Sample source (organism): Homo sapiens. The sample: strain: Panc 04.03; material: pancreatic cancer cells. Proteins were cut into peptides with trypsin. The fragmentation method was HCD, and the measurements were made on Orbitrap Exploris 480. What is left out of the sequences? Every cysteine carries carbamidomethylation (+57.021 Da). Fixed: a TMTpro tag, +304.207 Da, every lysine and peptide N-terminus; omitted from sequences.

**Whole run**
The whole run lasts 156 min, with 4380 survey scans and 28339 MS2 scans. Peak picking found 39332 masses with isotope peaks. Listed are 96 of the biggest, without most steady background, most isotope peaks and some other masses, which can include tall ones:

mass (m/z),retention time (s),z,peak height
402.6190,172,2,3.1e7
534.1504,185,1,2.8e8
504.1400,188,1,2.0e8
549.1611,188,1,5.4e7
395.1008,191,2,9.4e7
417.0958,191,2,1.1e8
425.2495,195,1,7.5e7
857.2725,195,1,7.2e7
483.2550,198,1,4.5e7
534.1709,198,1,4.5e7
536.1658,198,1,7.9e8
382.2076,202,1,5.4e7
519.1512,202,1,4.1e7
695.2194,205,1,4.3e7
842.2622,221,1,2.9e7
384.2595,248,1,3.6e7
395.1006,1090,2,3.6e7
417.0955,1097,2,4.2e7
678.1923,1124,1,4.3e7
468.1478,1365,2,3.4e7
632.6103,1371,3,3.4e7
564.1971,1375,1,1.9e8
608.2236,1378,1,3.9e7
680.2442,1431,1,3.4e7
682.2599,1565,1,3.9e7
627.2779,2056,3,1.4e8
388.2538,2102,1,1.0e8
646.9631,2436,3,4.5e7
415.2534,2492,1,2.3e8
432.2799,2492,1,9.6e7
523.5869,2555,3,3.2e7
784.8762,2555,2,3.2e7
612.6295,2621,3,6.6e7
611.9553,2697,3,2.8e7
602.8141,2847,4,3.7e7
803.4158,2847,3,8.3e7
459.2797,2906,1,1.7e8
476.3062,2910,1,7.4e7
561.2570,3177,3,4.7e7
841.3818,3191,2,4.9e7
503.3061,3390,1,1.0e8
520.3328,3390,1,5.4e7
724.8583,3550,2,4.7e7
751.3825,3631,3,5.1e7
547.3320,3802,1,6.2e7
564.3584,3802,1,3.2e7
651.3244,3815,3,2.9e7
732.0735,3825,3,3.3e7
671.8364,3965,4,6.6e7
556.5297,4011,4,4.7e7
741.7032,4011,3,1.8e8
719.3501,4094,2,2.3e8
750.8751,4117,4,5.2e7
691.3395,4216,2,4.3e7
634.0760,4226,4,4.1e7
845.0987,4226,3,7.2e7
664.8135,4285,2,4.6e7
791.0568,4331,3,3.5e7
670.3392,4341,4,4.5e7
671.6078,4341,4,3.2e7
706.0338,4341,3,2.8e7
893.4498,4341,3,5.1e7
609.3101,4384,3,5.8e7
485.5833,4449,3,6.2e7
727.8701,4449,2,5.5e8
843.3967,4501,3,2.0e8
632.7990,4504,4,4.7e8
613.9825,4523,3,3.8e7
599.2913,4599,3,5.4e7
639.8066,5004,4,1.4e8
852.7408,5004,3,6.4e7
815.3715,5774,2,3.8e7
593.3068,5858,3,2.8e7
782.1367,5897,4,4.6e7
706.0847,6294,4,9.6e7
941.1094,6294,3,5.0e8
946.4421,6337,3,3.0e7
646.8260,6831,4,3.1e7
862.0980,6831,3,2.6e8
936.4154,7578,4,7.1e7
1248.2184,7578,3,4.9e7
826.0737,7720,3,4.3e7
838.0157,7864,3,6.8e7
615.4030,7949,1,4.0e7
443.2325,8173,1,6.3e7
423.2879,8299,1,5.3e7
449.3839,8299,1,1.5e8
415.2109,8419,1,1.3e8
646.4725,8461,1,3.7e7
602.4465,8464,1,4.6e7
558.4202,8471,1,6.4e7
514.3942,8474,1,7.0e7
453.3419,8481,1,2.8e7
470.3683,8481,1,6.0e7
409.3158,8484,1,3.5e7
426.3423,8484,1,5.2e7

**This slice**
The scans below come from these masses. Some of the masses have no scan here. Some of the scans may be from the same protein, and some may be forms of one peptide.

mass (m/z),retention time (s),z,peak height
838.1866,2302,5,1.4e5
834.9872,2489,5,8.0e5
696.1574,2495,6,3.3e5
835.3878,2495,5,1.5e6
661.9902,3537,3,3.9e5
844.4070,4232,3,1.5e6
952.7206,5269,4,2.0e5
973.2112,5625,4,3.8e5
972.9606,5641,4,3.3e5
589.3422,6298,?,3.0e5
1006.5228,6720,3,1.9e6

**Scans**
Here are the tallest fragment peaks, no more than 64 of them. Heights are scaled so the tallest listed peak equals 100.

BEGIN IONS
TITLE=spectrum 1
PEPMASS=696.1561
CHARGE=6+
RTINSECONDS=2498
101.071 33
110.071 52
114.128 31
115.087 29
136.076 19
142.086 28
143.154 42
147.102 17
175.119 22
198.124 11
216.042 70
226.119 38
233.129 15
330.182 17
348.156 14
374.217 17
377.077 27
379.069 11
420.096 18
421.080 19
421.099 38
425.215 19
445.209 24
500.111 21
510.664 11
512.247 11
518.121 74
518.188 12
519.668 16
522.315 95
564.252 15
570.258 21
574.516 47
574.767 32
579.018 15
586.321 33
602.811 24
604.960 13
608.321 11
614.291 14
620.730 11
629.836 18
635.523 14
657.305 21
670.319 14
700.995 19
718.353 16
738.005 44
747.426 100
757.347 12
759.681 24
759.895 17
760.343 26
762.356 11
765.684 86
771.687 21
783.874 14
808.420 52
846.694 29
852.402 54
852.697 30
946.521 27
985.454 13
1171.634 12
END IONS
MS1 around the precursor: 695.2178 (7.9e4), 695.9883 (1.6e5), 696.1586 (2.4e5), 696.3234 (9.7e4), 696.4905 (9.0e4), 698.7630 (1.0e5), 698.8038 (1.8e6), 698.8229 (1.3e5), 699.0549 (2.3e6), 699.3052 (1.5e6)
Candidates:
  SSEPVREDSSGMHHENQTY(+79.97)PPYSPQAQPQPIHR with an M+1 precursor	0.95
Source protein: Tight junction protein 1 (TJP1, Q07157)
Fragment matches: y1 (175.119); y4 (522.315); y6 (747.426); y6^2+ (374.217); y8 (946.521); y10 (1171.634); y10^2+ (586.321); y11^2+ (629.836); y13^2+ (759.895); y14^2+ (808.420); b3 (608.321); b8^2+ (602.811); b11^2+ (718.353); b12^2+ (783.874); b13^2+ (852.402); b14^3+ (614.291); b15^2+ (985.454); b15^3+ (657.305); b17^3+ (738.005); b18^3+ (771.687); b19^3+ (852.697); int. PQ-CO (198.124); int. PQ (226.119); int. PYS (348.156); int. PQAQ (425.215); int. PPYS (445.209); int. PPYSPQ (670.319); immonium Q (101.071); immonium H (110.071); immonium Y (136.076); immonium Y(ph) (216.042)

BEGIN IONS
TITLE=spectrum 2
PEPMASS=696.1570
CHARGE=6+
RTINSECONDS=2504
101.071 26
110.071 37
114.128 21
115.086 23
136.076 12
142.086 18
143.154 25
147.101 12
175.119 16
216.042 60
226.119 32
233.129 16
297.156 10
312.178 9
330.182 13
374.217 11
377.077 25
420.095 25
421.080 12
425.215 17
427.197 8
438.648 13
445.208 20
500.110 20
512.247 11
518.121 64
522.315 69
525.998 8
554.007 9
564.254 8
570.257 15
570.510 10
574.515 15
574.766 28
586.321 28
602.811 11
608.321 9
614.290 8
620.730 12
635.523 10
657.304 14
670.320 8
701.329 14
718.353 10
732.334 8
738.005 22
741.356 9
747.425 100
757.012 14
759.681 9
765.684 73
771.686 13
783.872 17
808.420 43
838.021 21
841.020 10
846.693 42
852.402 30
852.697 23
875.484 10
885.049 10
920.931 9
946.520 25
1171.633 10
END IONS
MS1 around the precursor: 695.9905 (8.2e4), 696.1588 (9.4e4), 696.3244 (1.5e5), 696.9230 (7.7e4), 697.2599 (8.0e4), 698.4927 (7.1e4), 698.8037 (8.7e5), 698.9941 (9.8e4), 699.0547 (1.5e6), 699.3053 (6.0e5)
Candidates:
  SSEPVREDSSGMHHENQTY(+79.97)PPYSPQAQPQPIHR with an M+1 precursor	0.90
  SSEPVREDSSGMHHENQTYPPY(+79.97)SPQAQPQPIHR with an M+1 precursor	0.05
Source protein: Tight junction protein 1 (TJP1, Q07157)
Fragment matches, assuming the first: y1 (175.119); y2 (312.178); y4 (522.315); y6 (747.425); y6^2+ (374.217); y7 (875.484); y8 (946.520); y10 (1171.633); y10^2+ (586.321); y14^2+ (808.420); b3 (608.321); b8^2+ (602.811); b11^2+ (718.353); b12^2+ (783.872); b13^2+ (852.402); b14^2+ (920.931); b14^3+ (614.290); b15^3+ (657.304); b17^3+ (738.005); b18^3+ (771.686); b19^3+ (852.697); b20^3+ (885.049); int. PQ (226.119); int. PQA (297.156); int. PQAQ (425.215); int. PPYS (445.208); int. PPYSPQ (670.320); immonium Q (101.071); immonium H (110.071); immonium Y (136.076); immonium Y(ph) (216.042)

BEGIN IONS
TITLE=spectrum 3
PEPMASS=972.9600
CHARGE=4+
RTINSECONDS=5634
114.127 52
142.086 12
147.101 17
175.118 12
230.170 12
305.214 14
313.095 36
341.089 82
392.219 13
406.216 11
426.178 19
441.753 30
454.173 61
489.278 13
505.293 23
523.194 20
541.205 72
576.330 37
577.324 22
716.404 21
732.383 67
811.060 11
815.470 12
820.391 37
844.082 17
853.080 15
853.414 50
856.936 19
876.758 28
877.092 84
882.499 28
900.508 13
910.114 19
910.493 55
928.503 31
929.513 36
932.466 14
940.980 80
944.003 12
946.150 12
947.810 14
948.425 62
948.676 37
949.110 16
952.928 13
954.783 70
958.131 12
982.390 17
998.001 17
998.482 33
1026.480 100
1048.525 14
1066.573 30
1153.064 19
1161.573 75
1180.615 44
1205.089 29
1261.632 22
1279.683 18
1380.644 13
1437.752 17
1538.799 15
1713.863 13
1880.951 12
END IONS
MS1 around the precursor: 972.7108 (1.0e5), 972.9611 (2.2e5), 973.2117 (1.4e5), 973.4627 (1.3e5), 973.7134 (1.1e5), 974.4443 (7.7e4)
Candidates:
  AEASS(+79.97)PVPY(+79.97)LSPETNPASSTSAVNHNVNLTNVR with an M+1 precursor	0.65
  AEAS(+79.97)SPVPY(+79.97)LSPETNPASSTSAVNHNVNLTNVR with an M+1 precursor	0.30
Source protein: Tight junction protein 1 (TJP1, Q07157)
Fragment matches, assuming the first: y1 (175.118); y4 (489.278); y6 (716.404); y7 (815.470); y8 (929.513); y9 (1066.573); y10 (1180.615); y11 (1279.683); y13 (1437.752); y14 (1538.799); y16^2+ (856.936); y18 (1880.951); y18^2+ (940.980); y19^2+ (998.001); y20^2+ (1048.525); y22^2+ (1161.573); y23^2+ (1205.089); y24^2+ (1261.632); y26^3+ (954.783); b2 (505.293); b3 (576.330); b7 (1026.480); y18-NH3^2+ (932.466); y22-NH3^2+ (1153.064); b5-H3PO4 (732.383); b7-H3PO4 (928.503); a7 (998.482); int. PY(+79.97)-CO (313.095); int. PY(+79.97) (341.089); int. PY(+79.97)L (454.173); int. PY(+79.97)LS (541.205); whole tag (305.214)

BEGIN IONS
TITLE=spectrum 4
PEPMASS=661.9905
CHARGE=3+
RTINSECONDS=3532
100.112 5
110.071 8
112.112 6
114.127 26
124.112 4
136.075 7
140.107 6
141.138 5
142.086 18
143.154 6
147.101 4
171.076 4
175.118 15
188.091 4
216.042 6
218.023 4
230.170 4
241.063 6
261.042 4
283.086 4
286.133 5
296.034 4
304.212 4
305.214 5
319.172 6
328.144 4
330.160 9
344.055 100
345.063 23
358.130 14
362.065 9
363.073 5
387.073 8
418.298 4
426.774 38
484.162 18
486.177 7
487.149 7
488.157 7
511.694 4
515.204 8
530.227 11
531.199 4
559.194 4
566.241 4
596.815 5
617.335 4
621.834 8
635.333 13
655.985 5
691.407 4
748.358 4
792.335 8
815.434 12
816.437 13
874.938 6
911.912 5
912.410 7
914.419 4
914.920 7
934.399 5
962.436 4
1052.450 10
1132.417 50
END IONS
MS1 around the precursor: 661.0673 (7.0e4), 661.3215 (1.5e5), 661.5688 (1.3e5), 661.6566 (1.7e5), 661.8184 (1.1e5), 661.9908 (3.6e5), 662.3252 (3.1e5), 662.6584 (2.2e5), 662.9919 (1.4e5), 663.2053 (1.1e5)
Candidates:
  KDPY(+79.97)PEEMMR	0.90
Source protein: Tight junction protein 1 (TJP1, Q07157)
Fragment matches: y1 (175.118); y4 (566.241); y6 (792.335); y8 (1132.417); b2^2+ (426.774); b4^2+ (596.815); prec-H2O^3+ (655.985); immonium Y (136.075); immonium Y(ph) (216.042); whole tag (305.214)

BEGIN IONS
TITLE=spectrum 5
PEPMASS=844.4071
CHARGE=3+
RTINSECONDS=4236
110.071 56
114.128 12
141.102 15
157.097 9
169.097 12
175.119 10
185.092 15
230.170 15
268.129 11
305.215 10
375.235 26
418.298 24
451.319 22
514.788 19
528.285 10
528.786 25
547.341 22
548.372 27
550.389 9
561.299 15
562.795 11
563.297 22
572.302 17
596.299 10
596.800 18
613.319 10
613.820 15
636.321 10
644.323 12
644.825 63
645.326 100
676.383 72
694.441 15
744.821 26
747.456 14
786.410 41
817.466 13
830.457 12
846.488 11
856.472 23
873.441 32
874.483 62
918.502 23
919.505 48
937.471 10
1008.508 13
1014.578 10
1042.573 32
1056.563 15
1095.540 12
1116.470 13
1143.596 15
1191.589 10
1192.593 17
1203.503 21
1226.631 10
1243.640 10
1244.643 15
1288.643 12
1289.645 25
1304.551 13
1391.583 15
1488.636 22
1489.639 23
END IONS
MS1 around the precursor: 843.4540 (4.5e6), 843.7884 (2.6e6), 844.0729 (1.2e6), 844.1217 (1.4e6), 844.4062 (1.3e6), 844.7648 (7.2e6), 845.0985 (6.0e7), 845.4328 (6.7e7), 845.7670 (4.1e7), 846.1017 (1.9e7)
Candidates:
  LEEPTPAPSTSY(+79.97)SPQADSLR with an M+1 precursor	0.99
Source protein: Tight junction protein 1 (TJP1, Q07157)
Fragment matches: y1 (175.119); y3 (375.235); y5 (561.299); y7 (786.410); y8 (873.441); y9 (1116.470); y10 (1203.503); y11 (1304.551); y12 (1391.583); y13 (1488.636); y13^2+ (744.821); b1 (418.298); b2 (547.341); b3 (676.383); b5 (874.483); b7 (1042.573); b5-H2O (856.472); a5 (846.488); a7 (1014.578); whole tag (305.215); y13 isotope (1489.639)

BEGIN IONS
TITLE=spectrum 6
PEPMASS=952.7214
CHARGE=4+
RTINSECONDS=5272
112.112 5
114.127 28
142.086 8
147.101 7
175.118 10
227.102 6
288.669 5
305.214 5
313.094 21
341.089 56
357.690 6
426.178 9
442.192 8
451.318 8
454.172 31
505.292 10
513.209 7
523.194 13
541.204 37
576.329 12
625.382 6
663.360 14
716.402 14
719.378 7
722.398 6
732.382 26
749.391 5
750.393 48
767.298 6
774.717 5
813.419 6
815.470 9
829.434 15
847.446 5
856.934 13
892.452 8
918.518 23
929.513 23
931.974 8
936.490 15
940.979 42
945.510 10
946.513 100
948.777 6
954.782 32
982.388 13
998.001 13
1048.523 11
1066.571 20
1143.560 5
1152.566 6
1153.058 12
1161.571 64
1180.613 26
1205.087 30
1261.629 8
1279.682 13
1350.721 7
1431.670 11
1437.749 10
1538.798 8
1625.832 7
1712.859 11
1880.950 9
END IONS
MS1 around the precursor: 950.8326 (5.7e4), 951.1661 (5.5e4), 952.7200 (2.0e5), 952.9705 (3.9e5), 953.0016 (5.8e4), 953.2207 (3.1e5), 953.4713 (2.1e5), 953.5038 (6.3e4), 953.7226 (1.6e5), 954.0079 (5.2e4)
Candidates:
  AEASSPVPY(+79.97)LSPETNPASSTSAVNHNVNLTNVR	0.98
Source protein: Tight junction protein 1 (TJP1, Q07157)
Fragment matches: y1 (175.118); y6 (716.402); y7 (815.470); y8 (929.513); y9 (1066.571); y10 (1180.613); y11 (1279.682); y12 (1350.721); y13 (1437.749); y13^2+ (719.378); y14 (1538.798); y15 (1625.832); y15^2+ (813.419); y16 (1712.859); y16^2+ (856.934); y17^2+ (892.452); y18 (1880.950); y18^2+ (940.979); y19^2+ (998.001); y20^2+ (1048.523); y22^2+ (1161.571); y22^3+ (774.717); y23^2+ (1205.087); y24^2+ (1261.629); y26^2+ (1431.670); y26^3+ (954.782); b2 (505.292); b3 (576.329); b4 (663.360); b5 (750.393); b6 (847.446); b7 (946.513); y18-H2O^2+ (931.974); y22-H2O^2+ (1152.566); y22-NH3^2+ (1153.058); b5-H2O (732.382); b6-H2O (829.434); a5 (722.398); a7 (918.518); int. PE (227.102); int. PY(+79.97)-CO (313.094); int. PY(+79.97) (341.089); int. PETN (442.192); int. PY(+79.97)L (454.172); int. PY(+79.97)LS (541.204); int. PY(+79.97)LSPE (767.298); whole tag (305.214)

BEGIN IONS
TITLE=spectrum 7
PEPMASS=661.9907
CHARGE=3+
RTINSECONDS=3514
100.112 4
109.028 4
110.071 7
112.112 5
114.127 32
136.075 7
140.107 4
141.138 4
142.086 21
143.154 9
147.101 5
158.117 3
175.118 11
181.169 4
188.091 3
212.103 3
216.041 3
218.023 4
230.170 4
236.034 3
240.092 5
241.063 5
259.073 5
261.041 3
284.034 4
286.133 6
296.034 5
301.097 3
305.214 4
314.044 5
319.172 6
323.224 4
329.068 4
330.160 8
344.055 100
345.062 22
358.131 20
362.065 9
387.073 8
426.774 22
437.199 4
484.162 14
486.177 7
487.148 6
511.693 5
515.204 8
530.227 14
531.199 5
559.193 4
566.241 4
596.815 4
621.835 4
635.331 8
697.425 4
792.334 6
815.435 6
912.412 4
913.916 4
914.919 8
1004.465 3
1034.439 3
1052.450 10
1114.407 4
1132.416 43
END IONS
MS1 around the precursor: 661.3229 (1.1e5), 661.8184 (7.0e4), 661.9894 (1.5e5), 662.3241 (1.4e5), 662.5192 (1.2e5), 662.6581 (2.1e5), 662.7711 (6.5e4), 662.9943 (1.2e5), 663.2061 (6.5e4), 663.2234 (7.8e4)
The same precursor as scan 4 and at about the same time. The peaks in common include that scan's b2^2+, b4^2+, y1, y4, y6 and y8.
Candidates:
  KDPY(+79.97)PEEMMR	0.99
Source protein: Tight junction protein 1 (TJP1, Q07157)
Fragment matches: y1 (175.118); y3 (437.199); y4 (566.241); y6 (792.334); y8 (1132.416); b2^2+ (426.774); b4^2+ (596.815); y8-H2O (1114.407); immonium Y (136.075); immonium Y(ph) (216.041); whole tag (305.214)

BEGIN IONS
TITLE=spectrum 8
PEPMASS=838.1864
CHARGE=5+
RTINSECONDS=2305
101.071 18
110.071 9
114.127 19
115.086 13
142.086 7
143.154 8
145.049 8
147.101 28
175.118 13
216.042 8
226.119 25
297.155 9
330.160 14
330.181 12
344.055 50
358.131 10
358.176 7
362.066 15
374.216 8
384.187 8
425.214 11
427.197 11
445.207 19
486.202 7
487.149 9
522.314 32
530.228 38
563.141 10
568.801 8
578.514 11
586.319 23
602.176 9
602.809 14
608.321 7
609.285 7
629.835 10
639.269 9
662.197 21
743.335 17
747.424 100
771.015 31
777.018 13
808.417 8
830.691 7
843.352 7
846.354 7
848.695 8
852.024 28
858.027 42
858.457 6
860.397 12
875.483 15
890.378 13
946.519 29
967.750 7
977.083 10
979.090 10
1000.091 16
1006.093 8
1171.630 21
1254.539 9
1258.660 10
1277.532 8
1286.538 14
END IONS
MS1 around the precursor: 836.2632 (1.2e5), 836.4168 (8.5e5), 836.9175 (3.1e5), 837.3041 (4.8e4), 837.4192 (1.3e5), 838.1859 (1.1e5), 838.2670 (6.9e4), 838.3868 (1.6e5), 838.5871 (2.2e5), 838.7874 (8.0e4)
Candidates:
  SSEPVREDSSGM(+15.99)HHENQTY(+79.97)PPYSPQAQPQPIHR	0.85
  another sequence or form	0.15
Source protein: Tight junction protein 1 (TJP1, Q07157)
Fragment matches: y1 (175.118); y4 (522.314); y6 (747.424); y6^2+ (374.216); y7 (875.483); y8 (946.519); y10 (1171.630); y10^2+ (586.319); y11 (1258.660); y11^2+ (629.835); y14^2+ (808.417); b3 (608.321); b8^2+ (602.809); b13^2+ (860.397); b17^3+ (743.335); b18^3+ (777.018); b19^2+ (1286.538); b19^3+ (858.027); b20^3+ (890.378); b22^3+ (977.083); b23^3+ (1006.093); y7-NH3 (858.457); b19-H2O^2+ (1277.532); int. PQ (226.119); int. PQA (297.155); int. PPY (358.176); int. SPQA (384.187); int. PQAQ (425.214); int. PPYS (445.207); immonium Q (101.071); immonium H (110.071); immonium Y(ph) (216.042)

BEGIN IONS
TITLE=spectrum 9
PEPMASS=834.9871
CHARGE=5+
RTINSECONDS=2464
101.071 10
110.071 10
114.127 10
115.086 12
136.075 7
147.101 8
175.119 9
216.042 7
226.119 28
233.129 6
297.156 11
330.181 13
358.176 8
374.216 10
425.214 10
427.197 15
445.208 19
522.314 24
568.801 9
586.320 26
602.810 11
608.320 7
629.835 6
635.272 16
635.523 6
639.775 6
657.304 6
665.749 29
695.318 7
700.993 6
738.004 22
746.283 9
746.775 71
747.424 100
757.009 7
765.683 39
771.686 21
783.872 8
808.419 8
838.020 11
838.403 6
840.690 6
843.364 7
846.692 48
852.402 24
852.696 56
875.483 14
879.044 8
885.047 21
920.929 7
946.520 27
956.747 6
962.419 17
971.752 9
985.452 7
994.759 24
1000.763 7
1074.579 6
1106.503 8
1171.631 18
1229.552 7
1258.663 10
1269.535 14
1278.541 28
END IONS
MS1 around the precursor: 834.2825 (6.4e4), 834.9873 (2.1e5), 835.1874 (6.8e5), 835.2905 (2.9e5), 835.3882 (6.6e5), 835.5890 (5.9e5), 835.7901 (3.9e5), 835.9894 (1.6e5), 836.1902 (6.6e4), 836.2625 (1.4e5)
Against scan 8, the neutral mass is about 16.00 Da lighter. The peaks in common include that scan's y6^2+, y7, y8, y10, y10^2+, y11, y11^2+ and y14^2+. Moved by the same mass, divided by the ion's charge: scan 8's b13^2+ to 852.402, b17^3+ to 738.004, b18^3+ to 771.686, b19^2+ to 1278.541, b19^3+ to 852.696.
Candidates:
  SSEPVREDSSGMHHENQTY(+79.97)PPYSPQAQPQPIHR	0.95
Source protein: Tight junction protein 1 (TJP1, Q07157)
Fragment matches: y1 (175.119); y4 (522.314); y6 (747.424); y6^2+ (374.216); y7 (875.483); y8 (946.520); y9 (1074.579); y10 (1171.631); y10^2+ (586.320); y11 (1258.663); y11^2+ (629.835); y14^2+ (808.419); b3 (608.320); b8^2+ (602.810); b12^2+ (783.872); b13^2+ (852.402); b14^2+ (920.929); b15^2+ (985.452); b15^3+ (657.304); b16^3+ (695.318); b17^2+ (1106.503); b17^3+ (738.004); b18^3+ (771.686); b19^2+ (1278.541); b19^3+ (852.696); b20^3+ (885.047); b22^3+ (971.752); b23^3+ (1000.763); b19-H2O^2+ (1269.535); int. PQ (226.119); int. PQA (297.156); int. PPY (358.176); int. PQAQ (425.214); int. PPYS (445.208); immonium Q (101.071); immonium H (110.071); immonium Y (136.075); immonium Y(ph) (216.042)

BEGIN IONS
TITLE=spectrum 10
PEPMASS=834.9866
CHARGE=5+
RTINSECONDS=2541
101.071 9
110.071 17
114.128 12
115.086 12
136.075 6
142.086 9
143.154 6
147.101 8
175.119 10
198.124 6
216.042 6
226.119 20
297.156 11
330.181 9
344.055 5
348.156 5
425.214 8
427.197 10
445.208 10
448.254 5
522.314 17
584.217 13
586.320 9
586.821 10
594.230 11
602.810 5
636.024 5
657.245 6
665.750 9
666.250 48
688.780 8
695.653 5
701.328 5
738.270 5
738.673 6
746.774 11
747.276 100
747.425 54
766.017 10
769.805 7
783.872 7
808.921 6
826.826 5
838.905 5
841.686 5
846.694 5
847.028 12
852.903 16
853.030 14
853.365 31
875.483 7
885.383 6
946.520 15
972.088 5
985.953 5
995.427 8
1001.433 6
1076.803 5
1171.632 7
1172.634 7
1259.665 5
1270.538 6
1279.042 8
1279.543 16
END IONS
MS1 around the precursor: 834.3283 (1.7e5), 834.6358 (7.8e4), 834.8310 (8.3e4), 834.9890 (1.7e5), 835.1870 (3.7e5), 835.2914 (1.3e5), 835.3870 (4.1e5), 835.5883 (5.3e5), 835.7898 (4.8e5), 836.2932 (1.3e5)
Candidates:
  SSEPVREDSSGMHHENQTY(+79.97)PPYSPQAQPQPIHR	0.45
  SSEPVREDSSGMHHENQTYPPY(+79.97)SPQAQPQPIHR	0.40
  another sequence or form	0.15
Source protein: Tight junction protein 1 (TJP1, Q07157)
Fragment matches, assuming the first: y1 (175.119); y4 (522.314); y6 (747.425); y7 (875.483); y8 (946.520); y10 (1171.632); y10^2+ (586.320); b8^2+ (602.810); b12^2+ (783.872); int. PQA (297.156); int. PYS (348.156); int. PQAQ (425.214); int. PPYS (445.208); immonium Q (101.071); immonium H (110.071); immonium Y (136.075); immonium Y(ph) (216.042); y10^2+ isotope (586.821); y10 isotope (1172.634)

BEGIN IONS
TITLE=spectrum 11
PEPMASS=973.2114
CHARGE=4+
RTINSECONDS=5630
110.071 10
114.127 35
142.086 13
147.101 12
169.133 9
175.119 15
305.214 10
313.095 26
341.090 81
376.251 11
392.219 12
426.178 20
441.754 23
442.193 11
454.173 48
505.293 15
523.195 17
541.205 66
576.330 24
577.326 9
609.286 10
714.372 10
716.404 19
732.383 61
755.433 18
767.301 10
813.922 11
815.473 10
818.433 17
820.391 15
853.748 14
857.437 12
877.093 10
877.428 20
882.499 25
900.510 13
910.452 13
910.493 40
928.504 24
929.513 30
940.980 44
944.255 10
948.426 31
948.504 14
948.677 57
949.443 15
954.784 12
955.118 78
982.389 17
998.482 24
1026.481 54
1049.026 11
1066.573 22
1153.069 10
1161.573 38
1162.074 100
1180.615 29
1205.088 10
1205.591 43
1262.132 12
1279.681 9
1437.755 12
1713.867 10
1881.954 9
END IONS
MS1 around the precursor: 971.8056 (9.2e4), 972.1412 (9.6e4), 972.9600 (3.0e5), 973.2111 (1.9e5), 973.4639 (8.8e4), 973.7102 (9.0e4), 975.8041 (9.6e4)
Candidates:
  AEASS(+79.97)PVPY(+79.97)LSPETNPASSTSAVNHNVNLTNVR with an M+2 precursor	0.50
  AEAS(+79.97)SPVPY(+79.97)LSPETNPASSTSAVNHNVNLTNVR with an M+2 precursor	0.35
  AEASS(+79.97)PVPYLS(+79.97)PETNPASSTSAVNHNVNLTNVR with an M+2 precursor	0.05
Source protein: Tight junction protein 1 (TJP1, Q07157)
Fragment matches, assuming the first: y1 (175.119); y6 (716.404); y7 (815.473); y8 (929.513); y9 (1066.573); y10 (1180.615); y11 (1279.681); y13 (1437.755); y18^2+ (940.980); y22^2+ (1161.573); y23^2+ (1205.088); y26^3+ (954.784); b1 (376.251); b2 (505.293); b3 (576.330); b7 (1026.481); y22-NH3^2+ (1153.069); b5-H3PO4 (732.383); b7-H3PO4 (928.504); a7 (998.482); int. PETN (442.193); int. PY(+79.97)L (454.173); int. PY(+79.97)LS (541.205); int. PY(+79.97)LSPE (767.301); immonium H (110.071); whole tag (305.214); y26^3+ isotope (955.118); y22^2+ isotope (1162.074); y23^2+ isotope (1205.591)

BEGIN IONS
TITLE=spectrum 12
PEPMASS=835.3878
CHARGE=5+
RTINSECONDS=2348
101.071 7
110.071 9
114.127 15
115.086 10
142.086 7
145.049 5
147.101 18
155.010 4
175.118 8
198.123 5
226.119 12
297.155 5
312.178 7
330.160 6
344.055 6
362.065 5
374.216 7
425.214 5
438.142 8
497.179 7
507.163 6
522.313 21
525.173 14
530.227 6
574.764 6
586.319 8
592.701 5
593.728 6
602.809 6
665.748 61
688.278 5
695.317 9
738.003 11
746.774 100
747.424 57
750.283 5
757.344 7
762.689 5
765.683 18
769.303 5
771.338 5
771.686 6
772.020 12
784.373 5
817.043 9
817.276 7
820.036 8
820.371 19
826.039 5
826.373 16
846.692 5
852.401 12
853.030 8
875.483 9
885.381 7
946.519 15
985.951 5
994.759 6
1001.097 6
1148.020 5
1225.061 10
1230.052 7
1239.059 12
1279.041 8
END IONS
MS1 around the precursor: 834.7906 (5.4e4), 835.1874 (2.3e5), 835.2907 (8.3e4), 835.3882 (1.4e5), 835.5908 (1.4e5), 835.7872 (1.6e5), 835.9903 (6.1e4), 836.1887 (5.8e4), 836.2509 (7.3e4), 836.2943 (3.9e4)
Candidates:
  SSEPVREDSSGMHHENQTY(+79.97)PPYSPQAQPQPIHR with an M+2 precursor	0.45
  SSEPVREDSSGMHHENQTYPPY(+79.97)SPQAQPQPIHR with an M+2 precursor	0.40
  another sequence or form	0.15
Source protein: Tight junction protein 1 (TJP1, Q07157)
Fragment matches, assuming the first: y1 (175.118); y2 (312.178); y4 (522.313); y6 (747.424); y6^2+ (374.216); y7 (875.483); y8 (946.519); y10^2+ (586.319); b8^2+ (602.809); b13^2+ (852.401); b16^3+ (695.317); b17^3+ (738.003); b18^3+ (771.686); b18-H2O^2+ (1148.020); int. PQA (297.155); int. PQAQ (425.214); int. Y(+79.97)PP (438.142); immonium Q (101.071); immonium H (110.071); b18^3+ isotope (772.020)

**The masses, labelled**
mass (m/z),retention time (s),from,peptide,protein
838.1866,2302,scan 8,SSEPVREDSSGM(+15.99)HHENQTY(+79.97)PPYSPQAQPQPIHR,TJP1
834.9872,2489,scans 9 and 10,SSEPVREDSSGMHHENQTY(+79.97)PPYSPQAQPQPIHR,TJP1
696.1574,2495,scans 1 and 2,SSEPVREDSSGMHHENQTY(+79.97)PPYSPQAQPQPIHR with an M+1 precursor,TJP1
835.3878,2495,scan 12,SSEPVREDSSGMHHENQTY(+79.97)PPYSPQAQPQPIHR with an M+2 precursor (site uncertain),TJP1
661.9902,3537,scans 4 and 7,KDPY(+79.97)PEEMMR,TJP1
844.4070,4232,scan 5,LEEPTPAPSTSY(+79.97)SPQADSLR with an M+1 precursor,TJP1
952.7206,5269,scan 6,AEASSPVPY(+79.97)LSPETNPASSTSAVNHNVNLTNVR,TJP1
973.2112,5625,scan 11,AEASS(+79.97)PVPY(+79.97)LSPETNPASSTSAVNHNVNLTNVR with an M+2 precursor (site uncertain),TJP1
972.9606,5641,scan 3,AEASS(+79.97)PVPY(+79.97)LSPETNPASSTSAVNHNVNLTNVR with an M+1 precursor (site uncertain),TJP1
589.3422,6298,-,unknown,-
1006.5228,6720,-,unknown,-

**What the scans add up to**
- Scans 1, 2, 3, 4, 5, 6, 7, 8, 9, 10, 11 and 12: 4 peptides of Tight junction protein 1 (TJP1, Q07157). These scans cover residues 877-909, 923-975 and 1005-1014 of its 1748 residues.